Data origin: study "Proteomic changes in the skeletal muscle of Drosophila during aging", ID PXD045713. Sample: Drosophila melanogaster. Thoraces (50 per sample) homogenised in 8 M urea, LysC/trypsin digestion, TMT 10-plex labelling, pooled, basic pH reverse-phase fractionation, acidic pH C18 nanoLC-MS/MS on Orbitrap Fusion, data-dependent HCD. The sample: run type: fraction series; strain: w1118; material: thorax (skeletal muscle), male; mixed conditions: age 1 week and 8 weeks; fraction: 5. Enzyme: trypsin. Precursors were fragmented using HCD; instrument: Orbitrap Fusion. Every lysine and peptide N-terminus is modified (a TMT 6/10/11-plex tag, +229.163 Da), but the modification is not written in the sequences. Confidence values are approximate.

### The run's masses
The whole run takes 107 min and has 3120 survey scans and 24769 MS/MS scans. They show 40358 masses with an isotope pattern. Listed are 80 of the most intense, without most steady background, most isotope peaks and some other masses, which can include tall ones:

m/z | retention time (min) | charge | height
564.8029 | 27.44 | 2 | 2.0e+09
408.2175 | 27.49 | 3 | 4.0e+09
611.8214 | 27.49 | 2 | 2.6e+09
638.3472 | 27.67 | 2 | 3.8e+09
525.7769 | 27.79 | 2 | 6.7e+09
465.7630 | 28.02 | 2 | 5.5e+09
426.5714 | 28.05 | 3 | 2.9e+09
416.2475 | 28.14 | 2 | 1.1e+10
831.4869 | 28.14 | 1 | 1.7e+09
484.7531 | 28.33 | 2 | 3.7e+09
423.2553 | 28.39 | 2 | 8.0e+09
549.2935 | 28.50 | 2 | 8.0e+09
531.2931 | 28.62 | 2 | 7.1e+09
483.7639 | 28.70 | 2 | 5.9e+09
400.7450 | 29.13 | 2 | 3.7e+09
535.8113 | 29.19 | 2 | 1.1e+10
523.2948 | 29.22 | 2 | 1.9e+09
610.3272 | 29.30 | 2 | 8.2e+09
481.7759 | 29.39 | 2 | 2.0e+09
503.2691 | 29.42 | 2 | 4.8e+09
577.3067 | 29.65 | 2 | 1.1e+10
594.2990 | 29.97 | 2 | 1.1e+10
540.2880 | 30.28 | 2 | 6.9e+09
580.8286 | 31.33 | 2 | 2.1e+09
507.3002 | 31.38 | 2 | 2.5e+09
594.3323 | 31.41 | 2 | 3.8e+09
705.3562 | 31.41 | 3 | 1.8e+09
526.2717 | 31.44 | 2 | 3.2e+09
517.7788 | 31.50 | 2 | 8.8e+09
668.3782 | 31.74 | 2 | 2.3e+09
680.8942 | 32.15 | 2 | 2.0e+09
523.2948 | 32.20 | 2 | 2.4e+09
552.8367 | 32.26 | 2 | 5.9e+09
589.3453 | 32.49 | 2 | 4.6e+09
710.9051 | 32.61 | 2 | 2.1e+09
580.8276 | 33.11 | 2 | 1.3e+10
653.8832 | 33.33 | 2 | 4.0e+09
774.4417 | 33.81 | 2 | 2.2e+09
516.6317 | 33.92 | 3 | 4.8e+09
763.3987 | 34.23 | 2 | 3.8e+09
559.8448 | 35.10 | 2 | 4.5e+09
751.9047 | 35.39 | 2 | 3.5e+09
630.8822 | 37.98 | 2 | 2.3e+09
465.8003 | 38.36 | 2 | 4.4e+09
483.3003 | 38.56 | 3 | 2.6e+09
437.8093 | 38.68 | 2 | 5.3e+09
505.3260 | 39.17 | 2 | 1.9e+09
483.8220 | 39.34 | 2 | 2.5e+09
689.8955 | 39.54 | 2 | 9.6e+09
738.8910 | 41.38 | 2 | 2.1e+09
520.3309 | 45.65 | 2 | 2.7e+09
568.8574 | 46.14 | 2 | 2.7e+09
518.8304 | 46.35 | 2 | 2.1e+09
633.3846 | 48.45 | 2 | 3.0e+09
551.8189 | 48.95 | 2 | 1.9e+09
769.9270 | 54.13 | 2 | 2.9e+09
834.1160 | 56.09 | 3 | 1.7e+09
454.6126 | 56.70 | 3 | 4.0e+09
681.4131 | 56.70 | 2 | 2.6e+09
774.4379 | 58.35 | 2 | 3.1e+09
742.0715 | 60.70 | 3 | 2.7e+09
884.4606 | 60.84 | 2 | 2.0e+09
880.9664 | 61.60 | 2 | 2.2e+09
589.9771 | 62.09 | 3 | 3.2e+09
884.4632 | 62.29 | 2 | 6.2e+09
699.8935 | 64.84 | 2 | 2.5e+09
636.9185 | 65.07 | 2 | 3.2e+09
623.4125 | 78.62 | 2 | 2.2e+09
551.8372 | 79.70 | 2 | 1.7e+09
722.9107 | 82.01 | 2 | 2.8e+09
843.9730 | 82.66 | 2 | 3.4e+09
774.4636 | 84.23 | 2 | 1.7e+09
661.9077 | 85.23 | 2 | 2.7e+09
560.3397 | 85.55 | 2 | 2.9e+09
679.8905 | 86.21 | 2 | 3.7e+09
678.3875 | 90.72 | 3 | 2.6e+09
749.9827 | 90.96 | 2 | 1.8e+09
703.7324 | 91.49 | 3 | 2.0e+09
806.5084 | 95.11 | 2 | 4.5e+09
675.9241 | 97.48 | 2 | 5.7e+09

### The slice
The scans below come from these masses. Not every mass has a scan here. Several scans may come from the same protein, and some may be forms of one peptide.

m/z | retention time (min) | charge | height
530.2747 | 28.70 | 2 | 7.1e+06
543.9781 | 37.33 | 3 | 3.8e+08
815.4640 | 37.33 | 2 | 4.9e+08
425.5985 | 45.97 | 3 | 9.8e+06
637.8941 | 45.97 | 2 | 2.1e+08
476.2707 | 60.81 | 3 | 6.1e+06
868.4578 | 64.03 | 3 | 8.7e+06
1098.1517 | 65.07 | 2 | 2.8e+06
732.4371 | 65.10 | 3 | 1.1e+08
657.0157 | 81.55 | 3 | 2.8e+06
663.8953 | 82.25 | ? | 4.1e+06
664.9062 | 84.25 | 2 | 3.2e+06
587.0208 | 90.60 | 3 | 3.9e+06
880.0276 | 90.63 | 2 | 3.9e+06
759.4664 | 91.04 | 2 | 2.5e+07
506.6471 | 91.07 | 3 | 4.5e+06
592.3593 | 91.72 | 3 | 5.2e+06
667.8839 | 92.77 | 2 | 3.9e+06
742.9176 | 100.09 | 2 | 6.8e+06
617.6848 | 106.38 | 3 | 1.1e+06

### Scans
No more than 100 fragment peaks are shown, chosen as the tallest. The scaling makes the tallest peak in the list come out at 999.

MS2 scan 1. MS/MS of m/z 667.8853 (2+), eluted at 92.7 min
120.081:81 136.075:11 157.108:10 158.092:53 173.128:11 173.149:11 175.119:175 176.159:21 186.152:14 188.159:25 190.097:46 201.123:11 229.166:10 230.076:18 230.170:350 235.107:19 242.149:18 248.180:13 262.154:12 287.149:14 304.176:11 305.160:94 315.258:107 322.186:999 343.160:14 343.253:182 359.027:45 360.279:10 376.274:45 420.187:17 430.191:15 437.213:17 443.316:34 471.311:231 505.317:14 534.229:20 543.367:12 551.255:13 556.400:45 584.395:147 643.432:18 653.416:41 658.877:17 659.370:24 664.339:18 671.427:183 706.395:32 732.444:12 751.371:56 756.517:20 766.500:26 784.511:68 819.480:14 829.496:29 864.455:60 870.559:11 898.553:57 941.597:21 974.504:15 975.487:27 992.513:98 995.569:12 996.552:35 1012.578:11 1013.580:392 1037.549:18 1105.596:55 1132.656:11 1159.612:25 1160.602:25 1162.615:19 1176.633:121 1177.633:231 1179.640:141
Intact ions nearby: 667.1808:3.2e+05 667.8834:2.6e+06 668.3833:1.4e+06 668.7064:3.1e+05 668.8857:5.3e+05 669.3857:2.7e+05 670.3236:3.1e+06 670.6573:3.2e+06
Fragment matches:
175.119 y1 +R
322.186 y2 +F
437.213 y3 +D
551.255 y4 +N
664.339 y5 +L
751.371 y6 +S
864.455 y7 +L
992.513 y8 +Q
343.253 b1 +L
471.311 b2 +Q
584.395 b3 +L
671.427 b4 +S
784.511 b5 +L
898.553 b6 +N
1013.580 b7 +D
157.108 y1-H2O
158.092 y1-NH3
304.176 y2-H2O
305.160 y2-NH3
420.187 y3-NH3
534.229 y4-NH3
974.504 y8-H2O
975.487 y8-NH3
653.416 b4-H2O
766.500 b5-H2O
995.569 b7-H2O
996.552 b7-NH3
315.258 a1
443.316 a2
556.400 a3
643.432 a4
756.517 a5
870.559 a6
658.877 precursor-H2O(2+)
659.370 precursor-NH3(2+)
173.128 internal LS-CO
201.123 internal LS
230.076 internal ND
242.149 internal QL
343.160 internal LND
430.191 internal SLND
120.081 imm F
230.170 tag ion
Putative peptide: LQLSLNDFR 0.99

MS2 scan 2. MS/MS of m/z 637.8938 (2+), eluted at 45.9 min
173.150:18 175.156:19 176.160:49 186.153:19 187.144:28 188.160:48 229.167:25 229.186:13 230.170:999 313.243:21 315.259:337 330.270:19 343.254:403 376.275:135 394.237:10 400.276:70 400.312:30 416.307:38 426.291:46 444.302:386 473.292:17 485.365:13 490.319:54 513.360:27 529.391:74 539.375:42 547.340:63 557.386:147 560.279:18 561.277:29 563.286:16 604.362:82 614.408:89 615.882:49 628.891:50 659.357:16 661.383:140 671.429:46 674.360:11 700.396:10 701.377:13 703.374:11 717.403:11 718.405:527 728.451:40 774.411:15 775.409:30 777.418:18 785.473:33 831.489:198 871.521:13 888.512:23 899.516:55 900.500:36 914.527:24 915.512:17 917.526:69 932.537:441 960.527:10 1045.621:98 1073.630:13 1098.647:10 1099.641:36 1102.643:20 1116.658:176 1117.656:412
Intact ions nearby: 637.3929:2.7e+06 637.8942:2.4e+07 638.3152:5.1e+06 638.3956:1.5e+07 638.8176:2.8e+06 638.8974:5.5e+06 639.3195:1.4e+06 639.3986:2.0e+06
Fragment matches:
376.275 y1 +K
490.319 y2 +N
547.340 y3 +G
604.362 y4 +G
661.383 y5 +G
718.405 y6 +G
831.489 y7 +I
932.537 y8 +T
343.254 b1 +I
444.302 b2 +T
557.386 b3 +I
614.408 b4 +G
671.429 b5 +G
728.451 b6 +G
785.473 b7 +G
899.516 b8 +N
473.292 y2-NH3
701.377 y6-NH3
914.527 y8-H2O
915.512 y8-NH3
426.291 b2-H2O
539.375 b3-H2O
315.259 a1
416.307 a2
529.391 a3
871.521 a8
628.891 precursor-H2O(2+)
230.170 tag ion
Putative peptide: ITIGGGGNK 0.99

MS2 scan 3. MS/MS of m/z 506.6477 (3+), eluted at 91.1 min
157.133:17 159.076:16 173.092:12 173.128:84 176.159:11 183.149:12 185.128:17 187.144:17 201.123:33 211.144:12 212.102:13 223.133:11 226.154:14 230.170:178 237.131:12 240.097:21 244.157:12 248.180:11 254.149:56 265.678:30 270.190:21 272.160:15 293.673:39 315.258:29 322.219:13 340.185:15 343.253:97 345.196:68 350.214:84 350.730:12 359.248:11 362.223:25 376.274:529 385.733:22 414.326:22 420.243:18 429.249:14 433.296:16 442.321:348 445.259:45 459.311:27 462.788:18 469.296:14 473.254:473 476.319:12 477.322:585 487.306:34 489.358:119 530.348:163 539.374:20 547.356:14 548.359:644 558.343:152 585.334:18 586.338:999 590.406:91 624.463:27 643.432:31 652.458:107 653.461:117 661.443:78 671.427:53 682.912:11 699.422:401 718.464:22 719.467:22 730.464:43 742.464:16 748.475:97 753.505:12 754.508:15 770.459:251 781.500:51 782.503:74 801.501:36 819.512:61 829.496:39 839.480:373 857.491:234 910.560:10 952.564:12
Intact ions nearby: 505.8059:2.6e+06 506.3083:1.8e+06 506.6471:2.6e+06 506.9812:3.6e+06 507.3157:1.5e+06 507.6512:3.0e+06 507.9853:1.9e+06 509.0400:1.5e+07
Fragment matches:
376.274 y1 +K
477.322 y2 +T
548.359 y3 +A
661.443 y4 +L
748.475 y5 +S
819.512 y6 +A
345.196 b1 +D
473.254 b2 +Q
586.338 b3 +L
699.422 b4 +L
770.459 b5 +A
857.491 b6 +S
359.248 y1-NH3
459.311 y2-H2O
530.348 y3-H2O
265.678 y3-H2O(2+)
643.432 y4-H2O
322.219 y4-H2O(2+)
730.464 y5-H2O
801.501 y6-H2O
839.480 b6-H2O
952.564 b7-H2O
445.259 a2
558.343 a3
671.427 a4
742.464 a5
829.496 a6
157.133 internal LA-CO
159.076 internal AS
173.092 internal AT
173.128 internal SL-CO
185.128 internal LA
201.123 internal SL
254.149 internal LAS-H2O
272.160 internal LAS
230.170 tag ion
Putative peptide: DQLLASLATK 0.99

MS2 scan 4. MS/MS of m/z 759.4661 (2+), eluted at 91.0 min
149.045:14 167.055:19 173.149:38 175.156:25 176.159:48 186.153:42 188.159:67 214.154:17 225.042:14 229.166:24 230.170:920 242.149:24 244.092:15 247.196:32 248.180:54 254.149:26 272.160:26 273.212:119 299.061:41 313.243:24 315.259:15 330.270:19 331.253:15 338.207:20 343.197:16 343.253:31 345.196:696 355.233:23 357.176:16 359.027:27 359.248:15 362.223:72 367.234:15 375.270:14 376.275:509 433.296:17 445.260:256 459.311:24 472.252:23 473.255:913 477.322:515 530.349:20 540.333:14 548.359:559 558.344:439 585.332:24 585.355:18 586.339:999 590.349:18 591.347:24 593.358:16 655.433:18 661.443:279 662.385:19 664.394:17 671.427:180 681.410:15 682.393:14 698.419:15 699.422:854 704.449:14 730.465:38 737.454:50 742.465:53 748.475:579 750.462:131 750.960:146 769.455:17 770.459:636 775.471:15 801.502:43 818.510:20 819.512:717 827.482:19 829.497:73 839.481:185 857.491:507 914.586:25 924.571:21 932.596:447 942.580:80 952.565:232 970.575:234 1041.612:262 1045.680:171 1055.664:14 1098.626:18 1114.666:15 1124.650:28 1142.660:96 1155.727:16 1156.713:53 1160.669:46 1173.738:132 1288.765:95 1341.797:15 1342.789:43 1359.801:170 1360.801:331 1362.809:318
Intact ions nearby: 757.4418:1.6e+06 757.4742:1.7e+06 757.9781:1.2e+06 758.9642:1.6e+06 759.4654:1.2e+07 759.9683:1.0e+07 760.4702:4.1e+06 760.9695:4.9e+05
The same neutral mass as scan 3, at another charge and at about the same time. The peaks in common include scan 3's b5, b6, y1, y2, y3, y4, y5 and y6.
Fragment matches:
376.275 y1 +K
477.322 y2 +T
548.359 y3 +A
661.443 y4 +L
748.475 y5 +S
819.512 y6 +A
932.596 y7 +L
1045.680 y8 +L
1173.738 y9 +Q
345.196 b1 +D
473.255 b2 +Q
586.339 b3 +L
699.422 b4 +L
770.459 b5 +A
857.491 b6 +S
970.575 b7 +L
1041.612 b8 +A
1142.660 b9 +T
359.248 y1-NH3
459.311 y2-H2O
530.349 y3-H2O
730.465 y5-H2O
801.502 y6-H2O
914.586 y7-H2O
1155.727 y9-H2O
1156.713 y9-NH3
681.410 b4-H2O
682.393 b4-NH3
839.481 b6-H2O
952.565 b7-H2O
1124.650 b9-H2O
445.260 a2
558.344 a3
671.427 a4
742.465 a5
829.497 a6
942.580 a7
1114.666 a9
750.462 precursor-H2O(2+)
750.960 precursor-NH3(2+)
214.154 internal QL-CO
242.149 internal QL
254.149 internal LAS-H2O
272.160 internal LAS
343.197 internal ASLA
355.233 internal QLL
230.170 tag ion
Putative peptide: DQLLASLATK 0.99

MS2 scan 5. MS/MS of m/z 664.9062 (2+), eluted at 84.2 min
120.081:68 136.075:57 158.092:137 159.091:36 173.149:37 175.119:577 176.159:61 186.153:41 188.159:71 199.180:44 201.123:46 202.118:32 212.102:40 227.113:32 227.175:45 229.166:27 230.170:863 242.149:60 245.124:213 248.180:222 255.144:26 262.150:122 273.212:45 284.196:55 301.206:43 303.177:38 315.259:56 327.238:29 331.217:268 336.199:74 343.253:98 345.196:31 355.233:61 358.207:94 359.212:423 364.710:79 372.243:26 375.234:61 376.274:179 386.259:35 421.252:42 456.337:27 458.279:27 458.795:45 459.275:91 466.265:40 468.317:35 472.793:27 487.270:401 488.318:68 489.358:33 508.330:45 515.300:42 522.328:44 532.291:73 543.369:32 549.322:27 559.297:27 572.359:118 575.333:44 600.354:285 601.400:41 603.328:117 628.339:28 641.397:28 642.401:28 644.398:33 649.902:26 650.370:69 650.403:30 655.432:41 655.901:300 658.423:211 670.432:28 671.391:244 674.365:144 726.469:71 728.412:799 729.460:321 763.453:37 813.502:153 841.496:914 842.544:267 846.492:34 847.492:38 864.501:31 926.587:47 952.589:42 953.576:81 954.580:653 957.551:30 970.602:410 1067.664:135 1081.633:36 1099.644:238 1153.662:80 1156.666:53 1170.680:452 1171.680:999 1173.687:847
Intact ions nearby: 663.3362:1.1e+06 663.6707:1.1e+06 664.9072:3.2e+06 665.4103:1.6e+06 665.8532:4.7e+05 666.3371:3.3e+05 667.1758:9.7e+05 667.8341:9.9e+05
Fragment matches:
175.119 y1 +R
262.150 y2 +S
375.234 y3 +I
488.318 y4 +L
601.400 y5 +L
301.206 y5(2+)
658.423 y6 +G
729.460 y7 +A
842.544 y8 +L
970.602 y9 +Q
359.212 b1 +E
487.270 b2 +Q
600.354 b3 +L
671.391 b4 +A
728.412 b5 +G
841.496 b6 +L
954.580 b7 +L
1067.664 b8 +I
158.092 y1-NH3
245.124 y2-NH3
358.207 y3-NH3
641.397 y6-NH3
952.589 y9-H2O
953.576 y9-NH3
331.217 a1
459.275 a2
572.359 a3
813.502 a6
926.587 a7
655.901 precursor-H2O(2+)
199.180 internal LL-CO
201.123 internal IS
227.175 internal LL
242.149 internal QL
284.196 internal GLL
355.233 internal LAGL
230.170 tag ion
Putative peptide: EQLAGLLISR 0.99

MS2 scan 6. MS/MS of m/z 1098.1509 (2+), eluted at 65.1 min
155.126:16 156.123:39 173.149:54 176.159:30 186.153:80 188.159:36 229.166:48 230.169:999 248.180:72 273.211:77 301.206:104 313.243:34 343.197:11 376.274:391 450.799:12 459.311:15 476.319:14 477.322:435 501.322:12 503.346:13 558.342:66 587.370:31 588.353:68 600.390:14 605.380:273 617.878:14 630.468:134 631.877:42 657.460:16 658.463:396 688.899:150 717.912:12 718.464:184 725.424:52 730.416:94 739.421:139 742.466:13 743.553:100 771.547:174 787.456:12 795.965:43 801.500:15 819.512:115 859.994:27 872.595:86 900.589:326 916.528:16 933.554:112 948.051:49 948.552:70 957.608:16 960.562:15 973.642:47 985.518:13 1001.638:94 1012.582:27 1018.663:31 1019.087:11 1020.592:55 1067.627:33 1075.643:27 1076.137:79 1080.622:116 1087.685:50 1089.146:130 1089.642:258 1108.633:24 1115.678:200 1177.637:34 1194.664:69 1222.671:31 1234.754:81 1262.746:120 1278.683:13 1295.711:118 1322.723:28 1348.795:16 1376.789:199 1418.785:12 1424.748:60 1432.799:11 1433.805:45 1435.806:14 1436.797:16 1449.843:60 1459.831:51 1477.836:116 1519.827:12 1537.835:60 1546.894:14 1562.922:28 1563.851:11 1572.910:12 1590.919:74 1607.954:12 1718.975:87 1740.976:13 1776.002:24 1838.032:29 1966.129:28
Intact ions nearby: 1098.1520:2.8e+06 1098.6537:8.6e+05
Fragment matches:
376.274 y1 +K
477.322 y2 +T
605.380 y3 +Q
718.464 y4 +L
819.512 y5 +T
933.554 y6 +N
1080.622 y7 +F
1194.664 y8 +N
1295.711 y9 +T
1424.748 y10 +E
1537.835 y11 +L
948.051 y12(2+) +K
301.206 b1 +A
658.463 b2 +K
771.547 b3 +L
900.589 b4 +E
1001.638 b5 +T
1115.678 b6 +N
558.342 b6(2+)
1262.746 b7 +F
631.877 b7(2+)
1376.789 b8 +N
688.899 b8(2+)
1477.836 b9 +T
739.421 b9(2+)
1590.919 b10 +L
795.965 b10(2+)
1718.975 b11 +Q
859.994 b11(2+)
459.311 y2-H2O
587.370 y3-H2O
588.353 y3-NH3
801.500 y5-H2O
916.528 y6-NH3
1177.637 y8-NH3
1278.683 y9-NH3
1519.827 y11-H2O
1459.831 b9-H2O
730.416 b9-H2O(2+)
1572.910 b10-H2O
787.456 b10-NH3(2+)
273.211 a1
630.468 a2
743.553 a3
872.595 a4
973.642 a5
1087.685 a6
1234.754 a7
1348.795 a8
1449.843 a9
1562.922 a10
1089.146 precursor-H2O(2+)
1089.642 precursor-NH3(2+)
343.197 internal TLQ
600.390 internal KLE
230.169 tag ion
948.552 y12(2+) 13C
Putative peptide: AKLETNFNTLQTK 0.99

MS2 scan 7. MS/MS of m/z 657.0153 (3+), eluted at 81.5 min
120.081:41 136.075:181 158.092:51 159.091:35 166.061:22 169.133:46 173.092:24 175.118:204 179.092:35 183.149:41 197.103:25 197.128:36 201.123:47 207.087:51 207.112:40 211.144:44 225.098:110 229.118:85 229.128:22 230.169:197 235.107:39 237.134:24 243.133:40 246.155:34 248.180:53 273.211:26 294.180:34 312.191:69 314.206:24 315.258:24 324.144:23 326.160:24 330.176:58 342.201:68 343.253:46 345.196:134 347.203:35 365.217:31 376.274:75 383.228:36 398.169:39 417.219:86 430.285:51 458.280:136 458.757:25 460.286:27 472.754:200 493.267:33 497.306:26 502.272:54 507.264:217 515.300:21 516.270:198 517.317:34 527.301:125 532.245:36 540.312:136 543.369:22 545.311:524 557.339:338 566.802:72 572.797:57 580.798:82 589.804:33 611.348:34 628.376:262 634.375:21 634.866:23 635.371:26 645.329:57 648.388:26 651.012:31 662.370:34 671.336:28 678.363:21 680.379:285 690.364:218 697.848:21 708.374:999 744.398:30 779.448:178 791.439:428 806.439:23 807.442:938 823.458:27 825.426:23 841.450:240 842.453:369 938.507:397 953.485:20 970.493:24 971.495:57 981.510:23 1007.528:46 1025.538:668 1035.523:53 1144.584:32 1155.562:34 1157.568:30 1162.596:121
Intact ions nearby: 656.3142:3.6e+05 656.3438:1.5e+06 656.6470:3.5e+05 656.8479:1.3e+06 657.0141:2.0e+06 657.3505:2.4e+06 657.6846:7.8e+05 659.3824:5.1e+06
Fragment matches:
175.118 y1 +R
246.155 y2 +A
347.203 y3 +T
460.286 y4 +L
557.339 y5 +P
628.376 y6 +A
791.439 y7 +Y
938.507 y8 +F
1025.538 y9 +S
1162.596 y10 +H
345.196 b1 +D
458.280 b2 +I
545.311 b3 +S
708.374 b4 +Y
807.442 b5 +V
472.754 b6(2+) +H
516.270 b7(2+) +S
589.804 b8(2+) +F
671.336 b9(2+) +Y
158.092 y1-NH3
229.128 y2-NH3
330.176 y3-NH3
540.312 y5-NH3
611.348 y6-NH3
1007.528 y9-H2O
1144.584 y10-H2O
572.797 y10-H2O(2+)
527.301 b3-H2O
690.364 b4-H2O
507.264 b7-H2O(2+)
580.798 b8-H2O(2+)
697.848 b10-H2O(2+)
430.285 a2
517.317 a3
680.379 a4
779.448 a5
651.012 precursor-H2O(3+)
173.092 internal TA
183.149 internal PL-CO
197.103 internal HS-CO
201.123 internal IS
207.087 internal HS-H2O
207.112 internal SF-CO
211.144 internal PL
225.098 internal HS
235.107 internal SF
237.134 internal VH
294.180 internal PLT-H2O
312.191 internal PLT
383.228 internal APLT
398.169 internal SFY
120.081 imm F
136.075 imm Y
230.169 tag ion
Putative peptide: DISYVHSFYAPLTAR 0.99

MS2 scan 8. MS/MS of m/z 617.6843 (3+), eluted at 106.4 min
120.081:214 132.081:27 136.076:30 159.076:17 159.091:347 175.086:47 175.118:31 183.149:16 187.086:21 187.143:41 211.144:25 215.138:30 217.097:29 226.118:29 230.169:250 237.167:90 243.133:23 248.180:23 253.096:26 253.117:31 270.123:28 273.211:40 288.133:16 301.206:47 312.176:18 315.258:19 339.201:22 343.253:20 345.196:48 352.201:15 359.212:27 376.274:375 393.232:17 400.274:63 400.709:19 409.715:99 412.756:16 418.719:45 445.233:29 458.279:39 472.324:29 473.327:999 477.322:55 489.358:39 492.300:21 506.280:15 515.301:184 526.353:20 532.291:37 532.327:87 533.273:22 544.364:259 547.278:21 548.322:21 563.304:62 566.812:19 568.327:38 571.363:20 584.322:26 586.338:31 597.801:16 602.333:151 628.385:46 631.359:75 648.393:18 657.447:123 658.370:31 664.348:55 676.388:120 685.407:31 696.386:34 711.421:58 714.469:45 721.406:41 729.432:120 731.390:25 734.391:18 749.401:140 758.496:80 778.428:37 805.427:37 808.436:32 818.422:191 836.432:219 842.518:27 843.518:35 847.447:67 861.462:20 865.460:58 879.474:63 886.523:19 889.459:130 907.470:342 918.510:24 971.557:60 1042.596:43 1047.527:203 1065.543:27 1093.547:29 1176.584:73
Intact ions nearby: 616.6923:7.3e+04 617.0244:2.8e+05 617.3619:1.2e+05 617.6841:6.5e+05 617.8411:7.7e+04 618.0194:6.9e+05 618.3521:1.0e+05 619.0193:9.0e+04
Fragment matches:
376.274 y1 +K
473.327 y2 +P
237.167 y2(2+)
544.364 y3 +A
657.447 y4 +L
758.496 y5 +T
301.206 b1 +A
400.274 b2 +V
515.301 b3 +D
602.333 b4 +S
749.401 b5 +F
836.432 b6 +S
907.470 b7 +A
1093.547 b8 +W
526.353 y3-H2O
584.322 b4-H2O
731.390 b5-H2O
818.422 b6-H2O
889.459 b7-H2O
1176.584 b9-H2O
273.211 a1
721.406 a5
808.436 a6
879.474 a7
159.076 internal SA
187.143 internal TL-CO
215.138 internal TL
270.123 internal WT-H2O
288.133 internal WT
120.081 imm F
159.091 imm W
230.169 tag ion
Putative peptide: AVDSFSAWTLAPK 0.99

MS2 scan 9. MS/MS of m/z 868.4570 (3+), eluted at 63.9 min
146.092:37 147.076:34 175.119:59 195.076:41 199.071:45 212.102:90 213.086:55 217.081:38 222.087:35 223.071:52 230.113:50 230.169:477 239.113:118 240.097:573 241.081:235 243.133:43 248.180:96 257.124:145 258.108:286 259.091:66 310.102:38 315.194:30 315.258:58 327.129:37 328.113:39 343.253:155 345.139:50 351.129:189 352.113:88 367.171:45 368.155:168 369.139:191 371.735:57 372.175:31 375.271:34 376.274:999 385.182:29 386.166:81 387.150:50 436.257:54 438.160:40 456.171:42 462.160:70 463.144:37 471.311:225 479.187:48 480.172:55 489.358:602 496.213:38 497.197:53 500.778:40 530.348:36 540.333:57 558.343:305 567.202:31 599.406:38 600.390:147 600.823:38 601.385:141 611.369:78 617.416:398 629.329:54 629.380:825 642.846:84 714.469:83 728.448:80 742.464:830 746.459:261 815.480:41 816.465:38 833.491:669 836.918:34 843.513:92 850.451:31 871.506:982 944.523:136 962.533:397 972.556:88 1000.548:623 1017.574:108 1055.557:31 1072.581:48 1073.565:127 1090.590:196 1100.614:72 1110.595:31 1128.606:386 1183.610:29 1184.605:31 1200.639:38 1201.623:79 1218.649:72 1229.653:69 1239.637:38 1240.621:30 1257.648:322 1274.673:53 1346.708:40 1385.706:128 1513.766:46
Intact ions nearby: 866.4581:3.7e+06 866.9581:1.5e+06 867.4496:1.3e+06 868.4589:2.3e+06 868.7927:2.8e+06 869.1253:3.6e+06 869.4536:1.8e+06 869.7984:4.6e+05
Fragment matches:
376.274 y1 +K
489.358 y2 +L
617.416 y3 +Q
746.459 y4 +E
833.491 y5 +S
962.533 y6 +E
1090.590 y7 +Q
1218.649 y8 +Q
1346.708 y9 +Q
343.253 b1 +L
471.311 b2 +Q
558.343 b3 +S
629.380 b4 +A
742.464 b5 +L
871.506 b6 +E
1000.548 b7 +E
1128.606 b8 +Q
1257.648 b9 +E
1385.706 b10 +Q
1513.766 b11 +Q
599.406 y3-H2O
600.390 y3-NH3
728.448 y4-H2O
815.480 y5-H2O
816.465 y5-NH3
944.523 y6-H2O
1072.581 y7-H2O
1073.565 y7-NH3
1200.639 y8-H2O
1201.623 y8-NH3
600.823 y8-H2O(2+)
540.333 b3-H2O
611.369 b4-H2O
1110.595 b8-H2O
1239.637 b9-H2O
1240.621 b9-NH3
315.258 a1
530.348 a3
601.385 a4
714.469 a5
843.513 a6
972.556 a7
1100.614 a8
1229.653 a9
199.071 internal ES-H2O
217.081 internal ES
230.113 internal EQ-CO
240.097 internal EQ-H2O
241.081 internal EE-H2O
243.133 internal LE
257.124 internal QQ
258.108 internal EQ
259.091 internal EE
327.129 internal QES-H2O
345.139 internal QES
368.155 internal QEQ-H2O
369.139 internal EEQ-H2O
372.175 internal LEE
385.182 internal QQQ
386.166 internal QEQ
387.150 internal EEQ
230.169 tag ion
Putative peptide: LQSALEEQEQQQESEQLK 0.99

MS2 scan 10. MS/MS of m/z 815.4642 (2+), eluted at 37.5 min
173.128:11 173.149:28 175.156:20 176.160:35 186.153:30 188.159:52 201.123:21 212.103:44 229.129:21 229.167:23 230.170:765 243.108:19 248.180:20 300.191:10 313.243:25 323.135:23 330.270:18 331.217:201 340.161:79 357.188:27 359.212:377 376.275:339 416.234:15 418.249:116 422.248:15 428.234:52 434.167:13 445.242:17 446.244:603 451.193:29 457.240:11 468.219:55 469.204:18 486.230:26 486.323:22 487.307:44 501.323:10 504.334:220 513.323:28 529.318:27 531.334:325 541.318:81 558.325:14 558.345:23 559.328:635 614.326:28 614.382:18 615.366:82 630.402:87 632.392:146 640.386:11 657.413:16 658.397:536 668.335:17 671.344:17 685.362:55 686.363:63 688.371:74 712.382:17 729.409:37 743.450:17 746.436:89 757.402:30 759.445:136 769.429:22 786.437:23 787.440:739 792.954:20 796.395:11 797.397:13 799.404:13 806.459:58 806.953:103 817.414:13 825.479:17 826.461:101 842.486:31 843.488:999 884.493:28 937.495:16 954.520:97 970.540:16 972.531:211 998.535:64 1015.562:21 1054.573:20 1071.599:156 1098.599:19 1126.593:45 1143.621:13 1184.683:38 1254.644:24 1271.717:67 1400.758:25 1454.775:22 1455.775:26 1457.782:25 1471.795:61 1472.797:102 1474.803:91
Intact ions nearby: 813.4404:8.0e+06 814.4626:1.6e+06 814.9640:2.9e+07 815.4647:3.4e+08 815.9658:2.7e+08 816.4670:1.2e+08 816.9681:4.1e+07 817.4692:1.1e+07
Fragment matches:
376.275 y1 +K
504.334 y2 +Q
632.392 y3 +Q
746.436 y4 +N
843.488 y5 +P
422.248 y5(2+)
972.531 y6 +E
1071.599 y7 +V
1184.683 y8 +I
1271.717 y9 +S
359.212 b1 +E
446.244 b2 +S
559.328 b3 +I
658.397 b4 +V
787.440 b5 +E
884.493 b6 +P
998.535 b7 +N
1126.593 b8 +Q
1254.644 b9 +Q
486.323 y2-H2O
487.307 y2-NH3
614.382 y3-H2O
615.366 y3-NH3
729.409 y4-NH3
826.461 y5-NH3
954.520 y6-H2O
1054.573 y7-NH3
428.234 b2-H2O
541.318 b3-H2O
640.386 b4-H2O
769.429 b5-H2O
331.217 a1
418.249 a2
531.334 a3
630.402 a4
759.445 a5
970.540 a7
1098.599 a8
806.459 precursor-H2O(2+)
806.953 precursor-NH3(2+)
173.128 internal SI-CO
201.123 internal SI
212.103 internal PN
243.108 internal NQ
300.191 internal SIV
340.161 internal PNQ
468.219 internal PNQQ
469.204 internal EPNQ
230.170 tag ion
Putative peptide: ESIVEPNQQK 0.99

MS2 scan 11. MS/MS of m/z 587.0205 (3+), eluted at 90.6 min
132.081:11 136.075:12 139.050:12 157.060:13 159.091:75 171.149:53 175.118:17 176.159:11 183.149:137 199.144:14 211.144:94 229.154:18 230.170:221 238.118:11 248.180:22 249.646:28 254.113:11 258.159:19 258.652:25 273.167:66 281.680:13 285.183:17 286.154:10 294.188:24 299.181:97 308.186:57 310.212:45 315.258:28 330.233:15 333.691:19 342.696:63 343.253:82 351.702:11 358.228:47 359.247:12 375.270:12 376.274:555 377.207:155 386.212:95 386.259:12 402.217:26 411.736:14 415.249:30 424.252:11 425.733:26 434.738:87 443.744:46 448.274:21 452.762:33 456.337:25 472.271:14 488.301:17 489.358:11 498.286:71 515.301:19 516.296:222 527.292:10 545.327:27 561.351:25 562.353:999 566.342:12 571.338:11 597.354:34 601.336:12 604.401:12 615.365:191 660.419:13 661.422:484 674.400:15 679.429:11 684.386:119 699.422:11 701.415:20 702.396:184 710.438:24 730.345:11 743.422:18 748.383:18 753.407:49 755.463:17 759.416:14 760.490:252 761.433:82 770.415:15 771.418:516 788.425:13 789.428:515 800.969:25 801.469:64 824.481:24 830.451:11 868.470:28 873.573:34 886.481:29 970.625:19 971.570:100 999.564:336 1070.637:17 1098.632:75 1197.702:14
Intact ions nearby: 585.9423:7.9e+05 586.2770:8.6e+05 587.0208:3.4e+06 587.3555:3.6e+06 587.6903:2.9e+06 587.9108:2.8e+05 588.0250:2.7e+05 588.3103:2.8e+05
Fragment matches:
376.274 y1 +K
562.353 y2 +W
281.680 y2(2+)
661.422 y3 +V
760.490 y4 +V
873.573 y5 +I
970.625 y6 +P
701.415 y11(2+)
358.228 b1 +Q
415.249 b2 +G
516.296 b3 +T
615.365 b4 +V
702.396 b5 +S
789.428 b6 +S
886.481 b7 +P
999.564 b8 +I
1098.632 b9 +V
1197.702 b10 +V
359.247 y1-NH3
545.327 y2-NH3
273.167 y2-NH3(2+)
498.286 b3-H2O
597.354 b4-H2O
684.386 b5-H2O
771.418 b6-H2O
868.470 b7-H2O
330.233 a1
488.301 a3
674.400 a5
761.433 a6
971.570 a8
1070.637 a9
171.149 internal VV-CO
183.149 internal PI-CO
199.144 internal VV
211.144 internal PI
258.159 internal VW-CO
286.154 internal VW
310.212 internal PIV
159.091 imm W
230.170 tag ion
Putative peptide: QGTVSSPIVVWK 0.99

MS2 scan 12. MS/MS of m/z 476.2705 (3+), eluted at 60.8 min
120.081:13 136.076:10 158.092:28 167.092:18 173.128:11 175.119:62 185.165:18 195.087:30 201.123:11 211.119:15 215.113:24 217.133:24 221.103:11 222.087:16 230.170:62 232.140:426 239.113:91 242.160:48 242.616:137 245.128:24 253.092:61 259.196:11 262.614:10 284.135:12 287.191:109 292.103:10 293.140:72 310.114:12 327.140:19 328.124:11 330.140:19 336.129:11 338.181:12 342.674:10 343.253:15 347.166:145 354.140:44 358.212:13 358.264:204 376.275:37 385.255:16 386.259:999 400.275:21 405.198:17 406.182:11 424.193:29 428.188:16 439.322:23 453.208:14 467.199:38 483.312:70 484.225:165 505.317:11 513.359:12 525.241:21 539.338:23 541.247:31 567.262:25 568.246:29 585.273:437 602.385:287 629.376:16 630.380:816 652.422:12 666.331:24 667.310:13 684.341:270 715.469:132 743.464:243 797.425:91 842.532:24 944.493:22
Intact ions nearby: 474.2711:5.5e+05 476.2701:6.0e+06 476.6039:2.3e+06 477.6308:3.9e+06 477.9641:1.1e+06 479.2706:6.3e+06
Fragment matches:
175.119 y1 +R
232.140 y2 +G
347.166 y3 +D
484.225 y4 +H
242.616 y4(2+)
585.273 y5 +T
293.140 y5(2+)
684.341 y6 +V
342.674 y6(2+)
797.425 y7 +L
944.493 y8 +F
287.191 b1 +G
386.259 b2 +V
483.312 b3 +P
630.380 b4 +F
743.464 b5 +L
842.532 b6 +V
158.092 y1-NH3
215.113 y2-NH3
330.140 y3-NH3
467.199 y4-NH3
567.262 y5-H2O
568.246 y5-NH3
284.135 y5-H2O(2+)
666.331 y6-H2O
667.310 y6-NH3
259.196 a1
358.264 a2
602.385 a4
715.469 a5
173.128 internal VT-CO
201.123 internal VT
211.119 internal TH-CO
217.133 internal PF-CO
221.103 internal TH-H2O
239.113 internal TH
245.128 internal PF
253.092 internal HD
310.114 internal HDG
336.129 internal THD-H2O
338.181 internal VTH
354.140 internal THD
358.212 internal PFL
453.208 internal VTHD
120.081 imm F
230.170 tag ion
Putative peptide: GVPFLVTHDGR 0.99

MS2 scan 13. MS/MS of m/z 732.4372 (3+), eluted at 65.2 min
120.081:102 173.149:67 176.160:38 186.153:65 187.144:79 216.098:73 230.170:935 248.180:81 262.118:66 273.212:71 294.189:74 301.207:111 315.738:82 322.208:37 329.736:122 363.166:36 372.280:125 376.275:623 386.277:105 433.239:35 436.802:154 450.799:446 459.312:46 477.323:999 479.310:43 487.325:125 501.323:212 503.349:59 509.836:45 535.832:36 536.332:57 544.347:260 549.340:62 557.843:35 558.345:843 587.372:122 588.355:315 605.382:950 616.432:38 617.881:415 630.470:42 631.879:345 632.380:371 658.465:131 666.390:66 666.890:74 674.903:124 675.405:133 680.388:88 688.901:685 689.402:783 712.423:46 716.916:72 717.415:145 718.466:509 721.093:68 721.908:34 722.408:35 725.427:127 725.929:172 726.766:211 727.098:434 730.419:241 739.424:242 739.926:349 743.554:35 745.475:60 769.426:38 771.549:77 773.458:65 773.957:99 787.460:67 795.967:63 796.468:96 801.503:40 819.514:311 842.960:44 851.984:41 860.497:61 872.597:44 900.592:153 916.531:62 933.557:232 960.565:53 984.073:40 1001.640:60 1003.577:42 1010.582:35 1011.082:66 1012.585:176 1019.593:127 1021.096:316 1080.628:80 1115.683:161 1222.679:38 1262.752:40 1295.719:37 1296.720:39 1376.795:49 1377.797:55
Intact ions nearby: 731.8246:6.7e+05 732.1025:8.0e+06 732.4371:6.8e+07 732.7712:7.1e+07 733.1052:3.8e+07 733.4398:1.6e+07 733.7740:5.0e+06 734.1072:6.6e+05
Same neutral mass as scan 6, at another charge and at about the same time. The peaks in common include scan 6's y1, y2, y3, y4, y5, y6, y7 and y9.
Fragment matches:
376.275 y1 +K
477.323 y2 +T
605.382 y3 +Q
718.466 y4 +L
819.514 y5 +T
933.557 y6 +N
1080.628 y7 +F
1295.719 y9 +TN
769.426 y11(2+) +LE
301.207 b1 +A
658.465 b2 +K
329.736 b2(2+)
771.549 b3 +L
386.277 b3(2+)
900.592 b4 +E
450.799 b4(2+)
1001.640 b5 +T
501.323 b5(2+)
1115.683 b6 +N
558.345 b6(2+)
1262.752 b7 +F
631.879 b7(2+)
1376.795 b8 +N
688.901 b8(2+)
739.424 b9(2+) +T
795.967 b10(2+) +L
459.312 y2-H2O
587.372 y3-H2O
588.355 y3-NH3
294.189 y3-H2O(2+)
801.503 y5-H2O
916.531 y6-NH3
549.340 b6-H2O(2+)
680.388 b8-NH3(2+)
730.419 b9-H2O(2+)
787.460 b10-NH3(2+)
273.212 a1
630.470 a2
743.554 a3
872.597 a4
726.766 precursor-NH3(3+)
216.098 internal TN
262.118 internal NF
363.166 internal TNF
120.081 imm F
230.170 tag ion
632.380 b7(2+) 13C
689.402 b8(2+) 13C
727.098 precursor-NH3(3+) 13C
739.926 b9(2+) 13C
796.468 b10(2+) 13C
1296.720 y9 13C
1377.797 b8 13C
Putative peptide: AKLETNFNTLQTK 0.99

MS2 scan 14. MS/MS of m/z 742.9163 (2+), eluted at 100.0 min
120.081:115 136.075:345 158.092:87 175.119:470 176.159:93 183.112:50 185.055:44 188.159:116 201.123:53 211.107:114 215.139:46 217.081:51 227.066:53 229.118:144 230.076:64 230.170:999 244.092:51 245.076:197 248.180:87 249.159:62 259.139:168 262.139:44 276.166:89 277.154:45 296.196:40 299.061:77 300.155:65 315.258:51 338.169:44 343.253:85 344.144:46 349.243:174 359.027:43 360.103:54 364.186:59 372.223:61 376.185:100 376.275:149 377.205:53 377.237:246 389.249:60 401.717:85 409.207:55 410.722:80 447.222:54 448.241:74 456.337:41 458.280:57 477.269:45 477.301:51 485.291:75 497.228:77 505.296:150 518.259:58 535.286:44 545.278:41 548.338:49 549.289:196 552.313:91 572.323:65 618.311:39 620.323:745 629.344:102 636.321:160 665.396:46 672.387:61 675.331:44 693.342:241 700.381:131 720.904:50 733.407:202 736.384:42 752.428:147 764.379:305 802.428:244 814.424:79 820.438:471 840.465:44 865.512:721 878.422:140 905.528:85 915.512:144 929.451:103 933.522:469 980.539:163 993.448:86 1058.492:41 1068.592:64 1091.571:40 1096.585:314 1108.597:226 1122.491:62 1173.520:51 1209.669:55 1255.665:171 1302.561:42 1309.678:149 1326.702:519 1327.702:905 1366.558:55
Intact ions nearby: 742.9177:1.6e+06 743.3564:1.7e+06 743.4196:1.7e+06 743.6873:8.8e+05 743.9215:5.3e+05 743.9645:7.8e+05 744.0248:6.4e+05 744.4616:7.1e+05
Fragment matches:
175.119 y1 +R
276.166 y2 +T
389.249 y3 +I
552.313 y4 +Y
665.396 y5 +L
752.428 y6 +S
865.512 y7 +I
980.539 y8 +D
1108.597 y9 +Q
377.237 b1 +F
505.296 b2 +Q
620.323 b3 +D
733.407 b4 +I
820.438 b5 +S
933.522 b6 +L
1096.585 b7 +Y
1209.669 b8 +I
158.092 y1-NH3
259.139 y2-NH3
372.223 y3-NH3
535.286 y4-NH3
1091.571 y9-NH3
802.428 b5-H2O
915.512 b6-H2O
349.243 a1
477.301 a2
905.528 a6
1068.592 a7
183.112 internal IS-H2O
201.123 internal IS
215.139 internal IT
229.118 internal DI
244.092 internal QD
249.159 internal LY-CO
277.154 internal LY
364.186 internal SLY
477.269 internal ISLY
120.081 imm F
136.075 imm Y
230.170 tag ion
Putative peptide: FQDISLYITR 0.99

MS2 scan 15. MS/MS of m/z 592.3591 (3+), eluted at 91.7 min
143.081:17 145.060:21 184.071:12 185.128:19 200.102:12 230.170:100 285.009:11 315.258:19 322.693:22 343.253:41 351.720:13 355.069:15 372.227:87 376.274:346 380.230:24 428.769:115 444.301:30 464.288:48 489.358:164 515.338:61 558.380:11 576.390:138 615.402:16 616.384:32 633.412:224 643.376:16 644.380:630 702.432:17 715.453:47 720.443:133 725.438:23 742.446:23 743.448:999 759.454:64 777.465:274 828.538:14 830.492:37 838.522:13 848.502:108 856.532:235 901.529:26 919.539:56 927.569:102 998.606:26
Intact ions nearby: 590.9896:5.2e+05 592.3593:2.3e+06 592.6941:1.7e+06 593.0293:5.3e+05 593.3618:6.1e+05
Fragment matches:
376.274 y1 +K
489.358 y2 +L
576.390 y3 +S
633.412 y4 +G
720.443 y5 +S
777.465 y6 +G
848.502 y7 +A
919.539 y8 +A
343.253 b1 +I
444.301 b2 +T
515.338 b3 +A
644.380 b4 +E
743.448 b5 +V
856.532 b6 +L
927.569 b7 +A
998.606 b8 +A
558.380 y3-H2O
615.402 y4-H2O
616.384 y4-NH3
702.432 y5-H2O
351.720 y5-H2O(2+)
759.454 y6-H2O
380.230 y6-H2O(2+)
830.492 y7-H2O
901.529 y8-H2O
725.438 b5-H2O
838.522 b6-H2O
315.258 a1
715.453 a5
828.538 a6
143.081 internal AA
145.060 internal GS
185.128 internal LA
200.102 internal AAG
230.170 tag ion
Putative peptide: ITAEVLAAGSGSLK 0.99

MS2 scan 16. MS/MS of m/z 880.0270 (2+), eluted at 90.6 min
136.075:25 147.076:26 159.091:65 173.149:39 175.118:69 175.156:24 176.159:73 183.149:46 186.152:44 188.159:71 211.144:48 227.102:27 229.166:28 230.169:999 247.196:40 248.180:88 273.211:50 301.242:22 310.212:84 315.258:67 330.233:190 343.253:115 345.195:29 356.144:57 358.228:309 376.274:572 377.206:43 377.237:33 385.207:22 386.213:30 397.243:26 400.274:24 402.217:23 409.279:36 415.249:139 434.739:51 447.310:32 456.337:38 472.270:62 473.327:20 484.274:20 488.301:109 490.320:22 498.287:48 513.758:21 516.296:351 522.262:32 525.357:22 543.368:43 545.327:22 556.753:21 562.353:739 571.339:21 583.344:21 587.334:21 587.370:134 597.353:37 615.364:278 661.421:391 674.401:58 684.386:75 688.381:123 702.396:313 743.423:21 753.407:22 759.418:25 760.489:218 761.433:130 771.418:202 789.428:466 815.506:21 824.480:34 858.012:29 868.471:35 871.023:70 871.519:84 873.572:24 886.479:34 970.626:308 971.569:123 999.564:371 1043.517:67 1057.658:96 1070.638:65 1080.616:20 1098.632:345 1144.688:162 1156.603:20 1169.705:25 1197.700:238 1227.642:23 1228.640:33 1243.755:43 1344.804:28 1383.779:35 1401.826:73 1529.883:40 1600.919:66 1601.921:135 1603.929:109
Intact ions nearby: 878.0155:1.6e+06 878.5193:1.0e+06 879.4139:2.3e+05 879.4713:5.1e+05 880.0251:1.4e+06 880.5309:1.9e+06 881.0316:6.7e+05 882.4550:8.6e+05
Same neutral mass as scan 11, at another charge and at about the same time. Shared peaks include that scan's b9, b10, y1, y2, y3, y4, y5 and y6.
Fragment matches:
376.274 y1 +K
562.353 y2 +W
661.421 y3 +V
760.489 y4 +V
873.572 y5 +I
970.626 y6 +P
1057.658 y7 +S
1144.688 y8 +S
1243.755 y9 +V
1344.804 y10 +T
1401.826 y11 +G
358.228 b1 +Q
415.249 b2 +G
516.296 b3 +T
615.364 b4 +V
702.396 b5 +S
789.428 b6 +S
886.479 b7 +P
999.564 b8 +I
1098.632 b9 +V
1197.700 b10 +V
1383.779 b11 +W
545.327 y2-NH3
498.287 b3-H2O
597.353 b4-H2O
684.386 b5-H2O
771.418 b6-H2O
868.471 b7-H2O
1080.616 b9-H2O
330.233 a1
488.301 a3
587.370 a4
674.401 a5
761.433 a6
971.569 a8
1070.638 a9
1169.705 a10
871.023 precursor-H2O(2+)
871.519 precursor-NH3(2+)
183.149 internal PI-CO
211.144 internal PI
310.212 internal PIV
385.207 internal SSPI
397.243 internal SPIV
409.279 internal PIVV
159.091 imm W
230.169 tag ion
Putative peptide: QGTVSSPIVVWK 0.99

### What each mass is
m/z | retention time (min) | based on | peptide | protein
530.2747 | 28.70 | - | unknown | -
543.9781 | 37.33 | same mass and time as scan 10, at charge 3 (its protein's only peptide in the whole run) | ESIVEPNQQK | ND-PDSW (rests on one peptide)
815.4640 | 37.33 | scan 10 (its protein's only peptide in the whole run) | ESIVEPNQQK | ND-PDSW (rests on one peptide)
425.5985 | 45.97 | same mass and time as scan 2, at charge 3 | ITIGGGGNK | Endoplasmic reticulum transmembrane protein (Q9W0M4)
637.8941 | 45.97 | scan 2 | ITIGGGGNK | Endoplasmic reticulum transmembrane protein (Q9W0M4)
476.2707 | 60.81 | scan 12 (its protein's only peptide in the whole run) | GVPFLVTHDGR | RpS4 (rests on one peptide)
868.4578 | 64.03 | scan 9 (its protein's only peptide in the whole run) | LQSALEEQEQQQESEQLK | klar (rests on one peptide)
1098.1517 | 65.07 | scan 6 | AKLETNFNTLQTK | Actn
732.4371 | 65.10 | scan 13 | AKLETNFNTLQTK | Actn
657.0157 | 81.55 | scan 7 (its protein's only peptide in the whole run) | DISYVHSFYAPLTAR | car (rests on one peptide)
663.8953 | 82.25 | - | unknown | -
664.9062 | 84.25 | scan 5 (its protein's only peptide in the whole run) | EQLAGLLISR | wwk (rests on one peptide)
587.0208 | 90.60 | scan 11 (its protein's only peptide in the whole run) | QGTVSSPIVVWK | alpha-Cat (rests on one peptide)
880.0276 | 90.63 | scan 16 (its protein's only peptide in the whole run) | QGTVSSPIVVWK | alpha-Cat (rests on one peptide)
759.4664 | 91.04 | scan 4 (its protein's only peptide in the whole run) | DQLLASLATK | Nrd1 (rests on one peptide)
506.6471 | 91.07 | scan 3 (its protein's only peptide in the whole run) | DQLLASLATK | Nrd1 (rests on one peptide)
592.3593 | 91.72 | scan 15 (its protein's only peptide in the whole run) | ITAEVLAAGSGSLK | Phgdh (rests on one peptide)
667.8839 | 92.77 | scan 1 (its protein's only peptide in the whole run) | LQLSLNDFR | CG4364 (rests on one peptide)
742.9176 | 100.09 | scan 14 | FQDISLYITR | GH07914p (Q961T9)
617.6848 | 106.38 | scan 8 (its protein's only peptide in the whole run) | AVDSFSAWTLAPK | CHK kinase-like domain-containing protein (Q9VWY5) (rests on one peptide)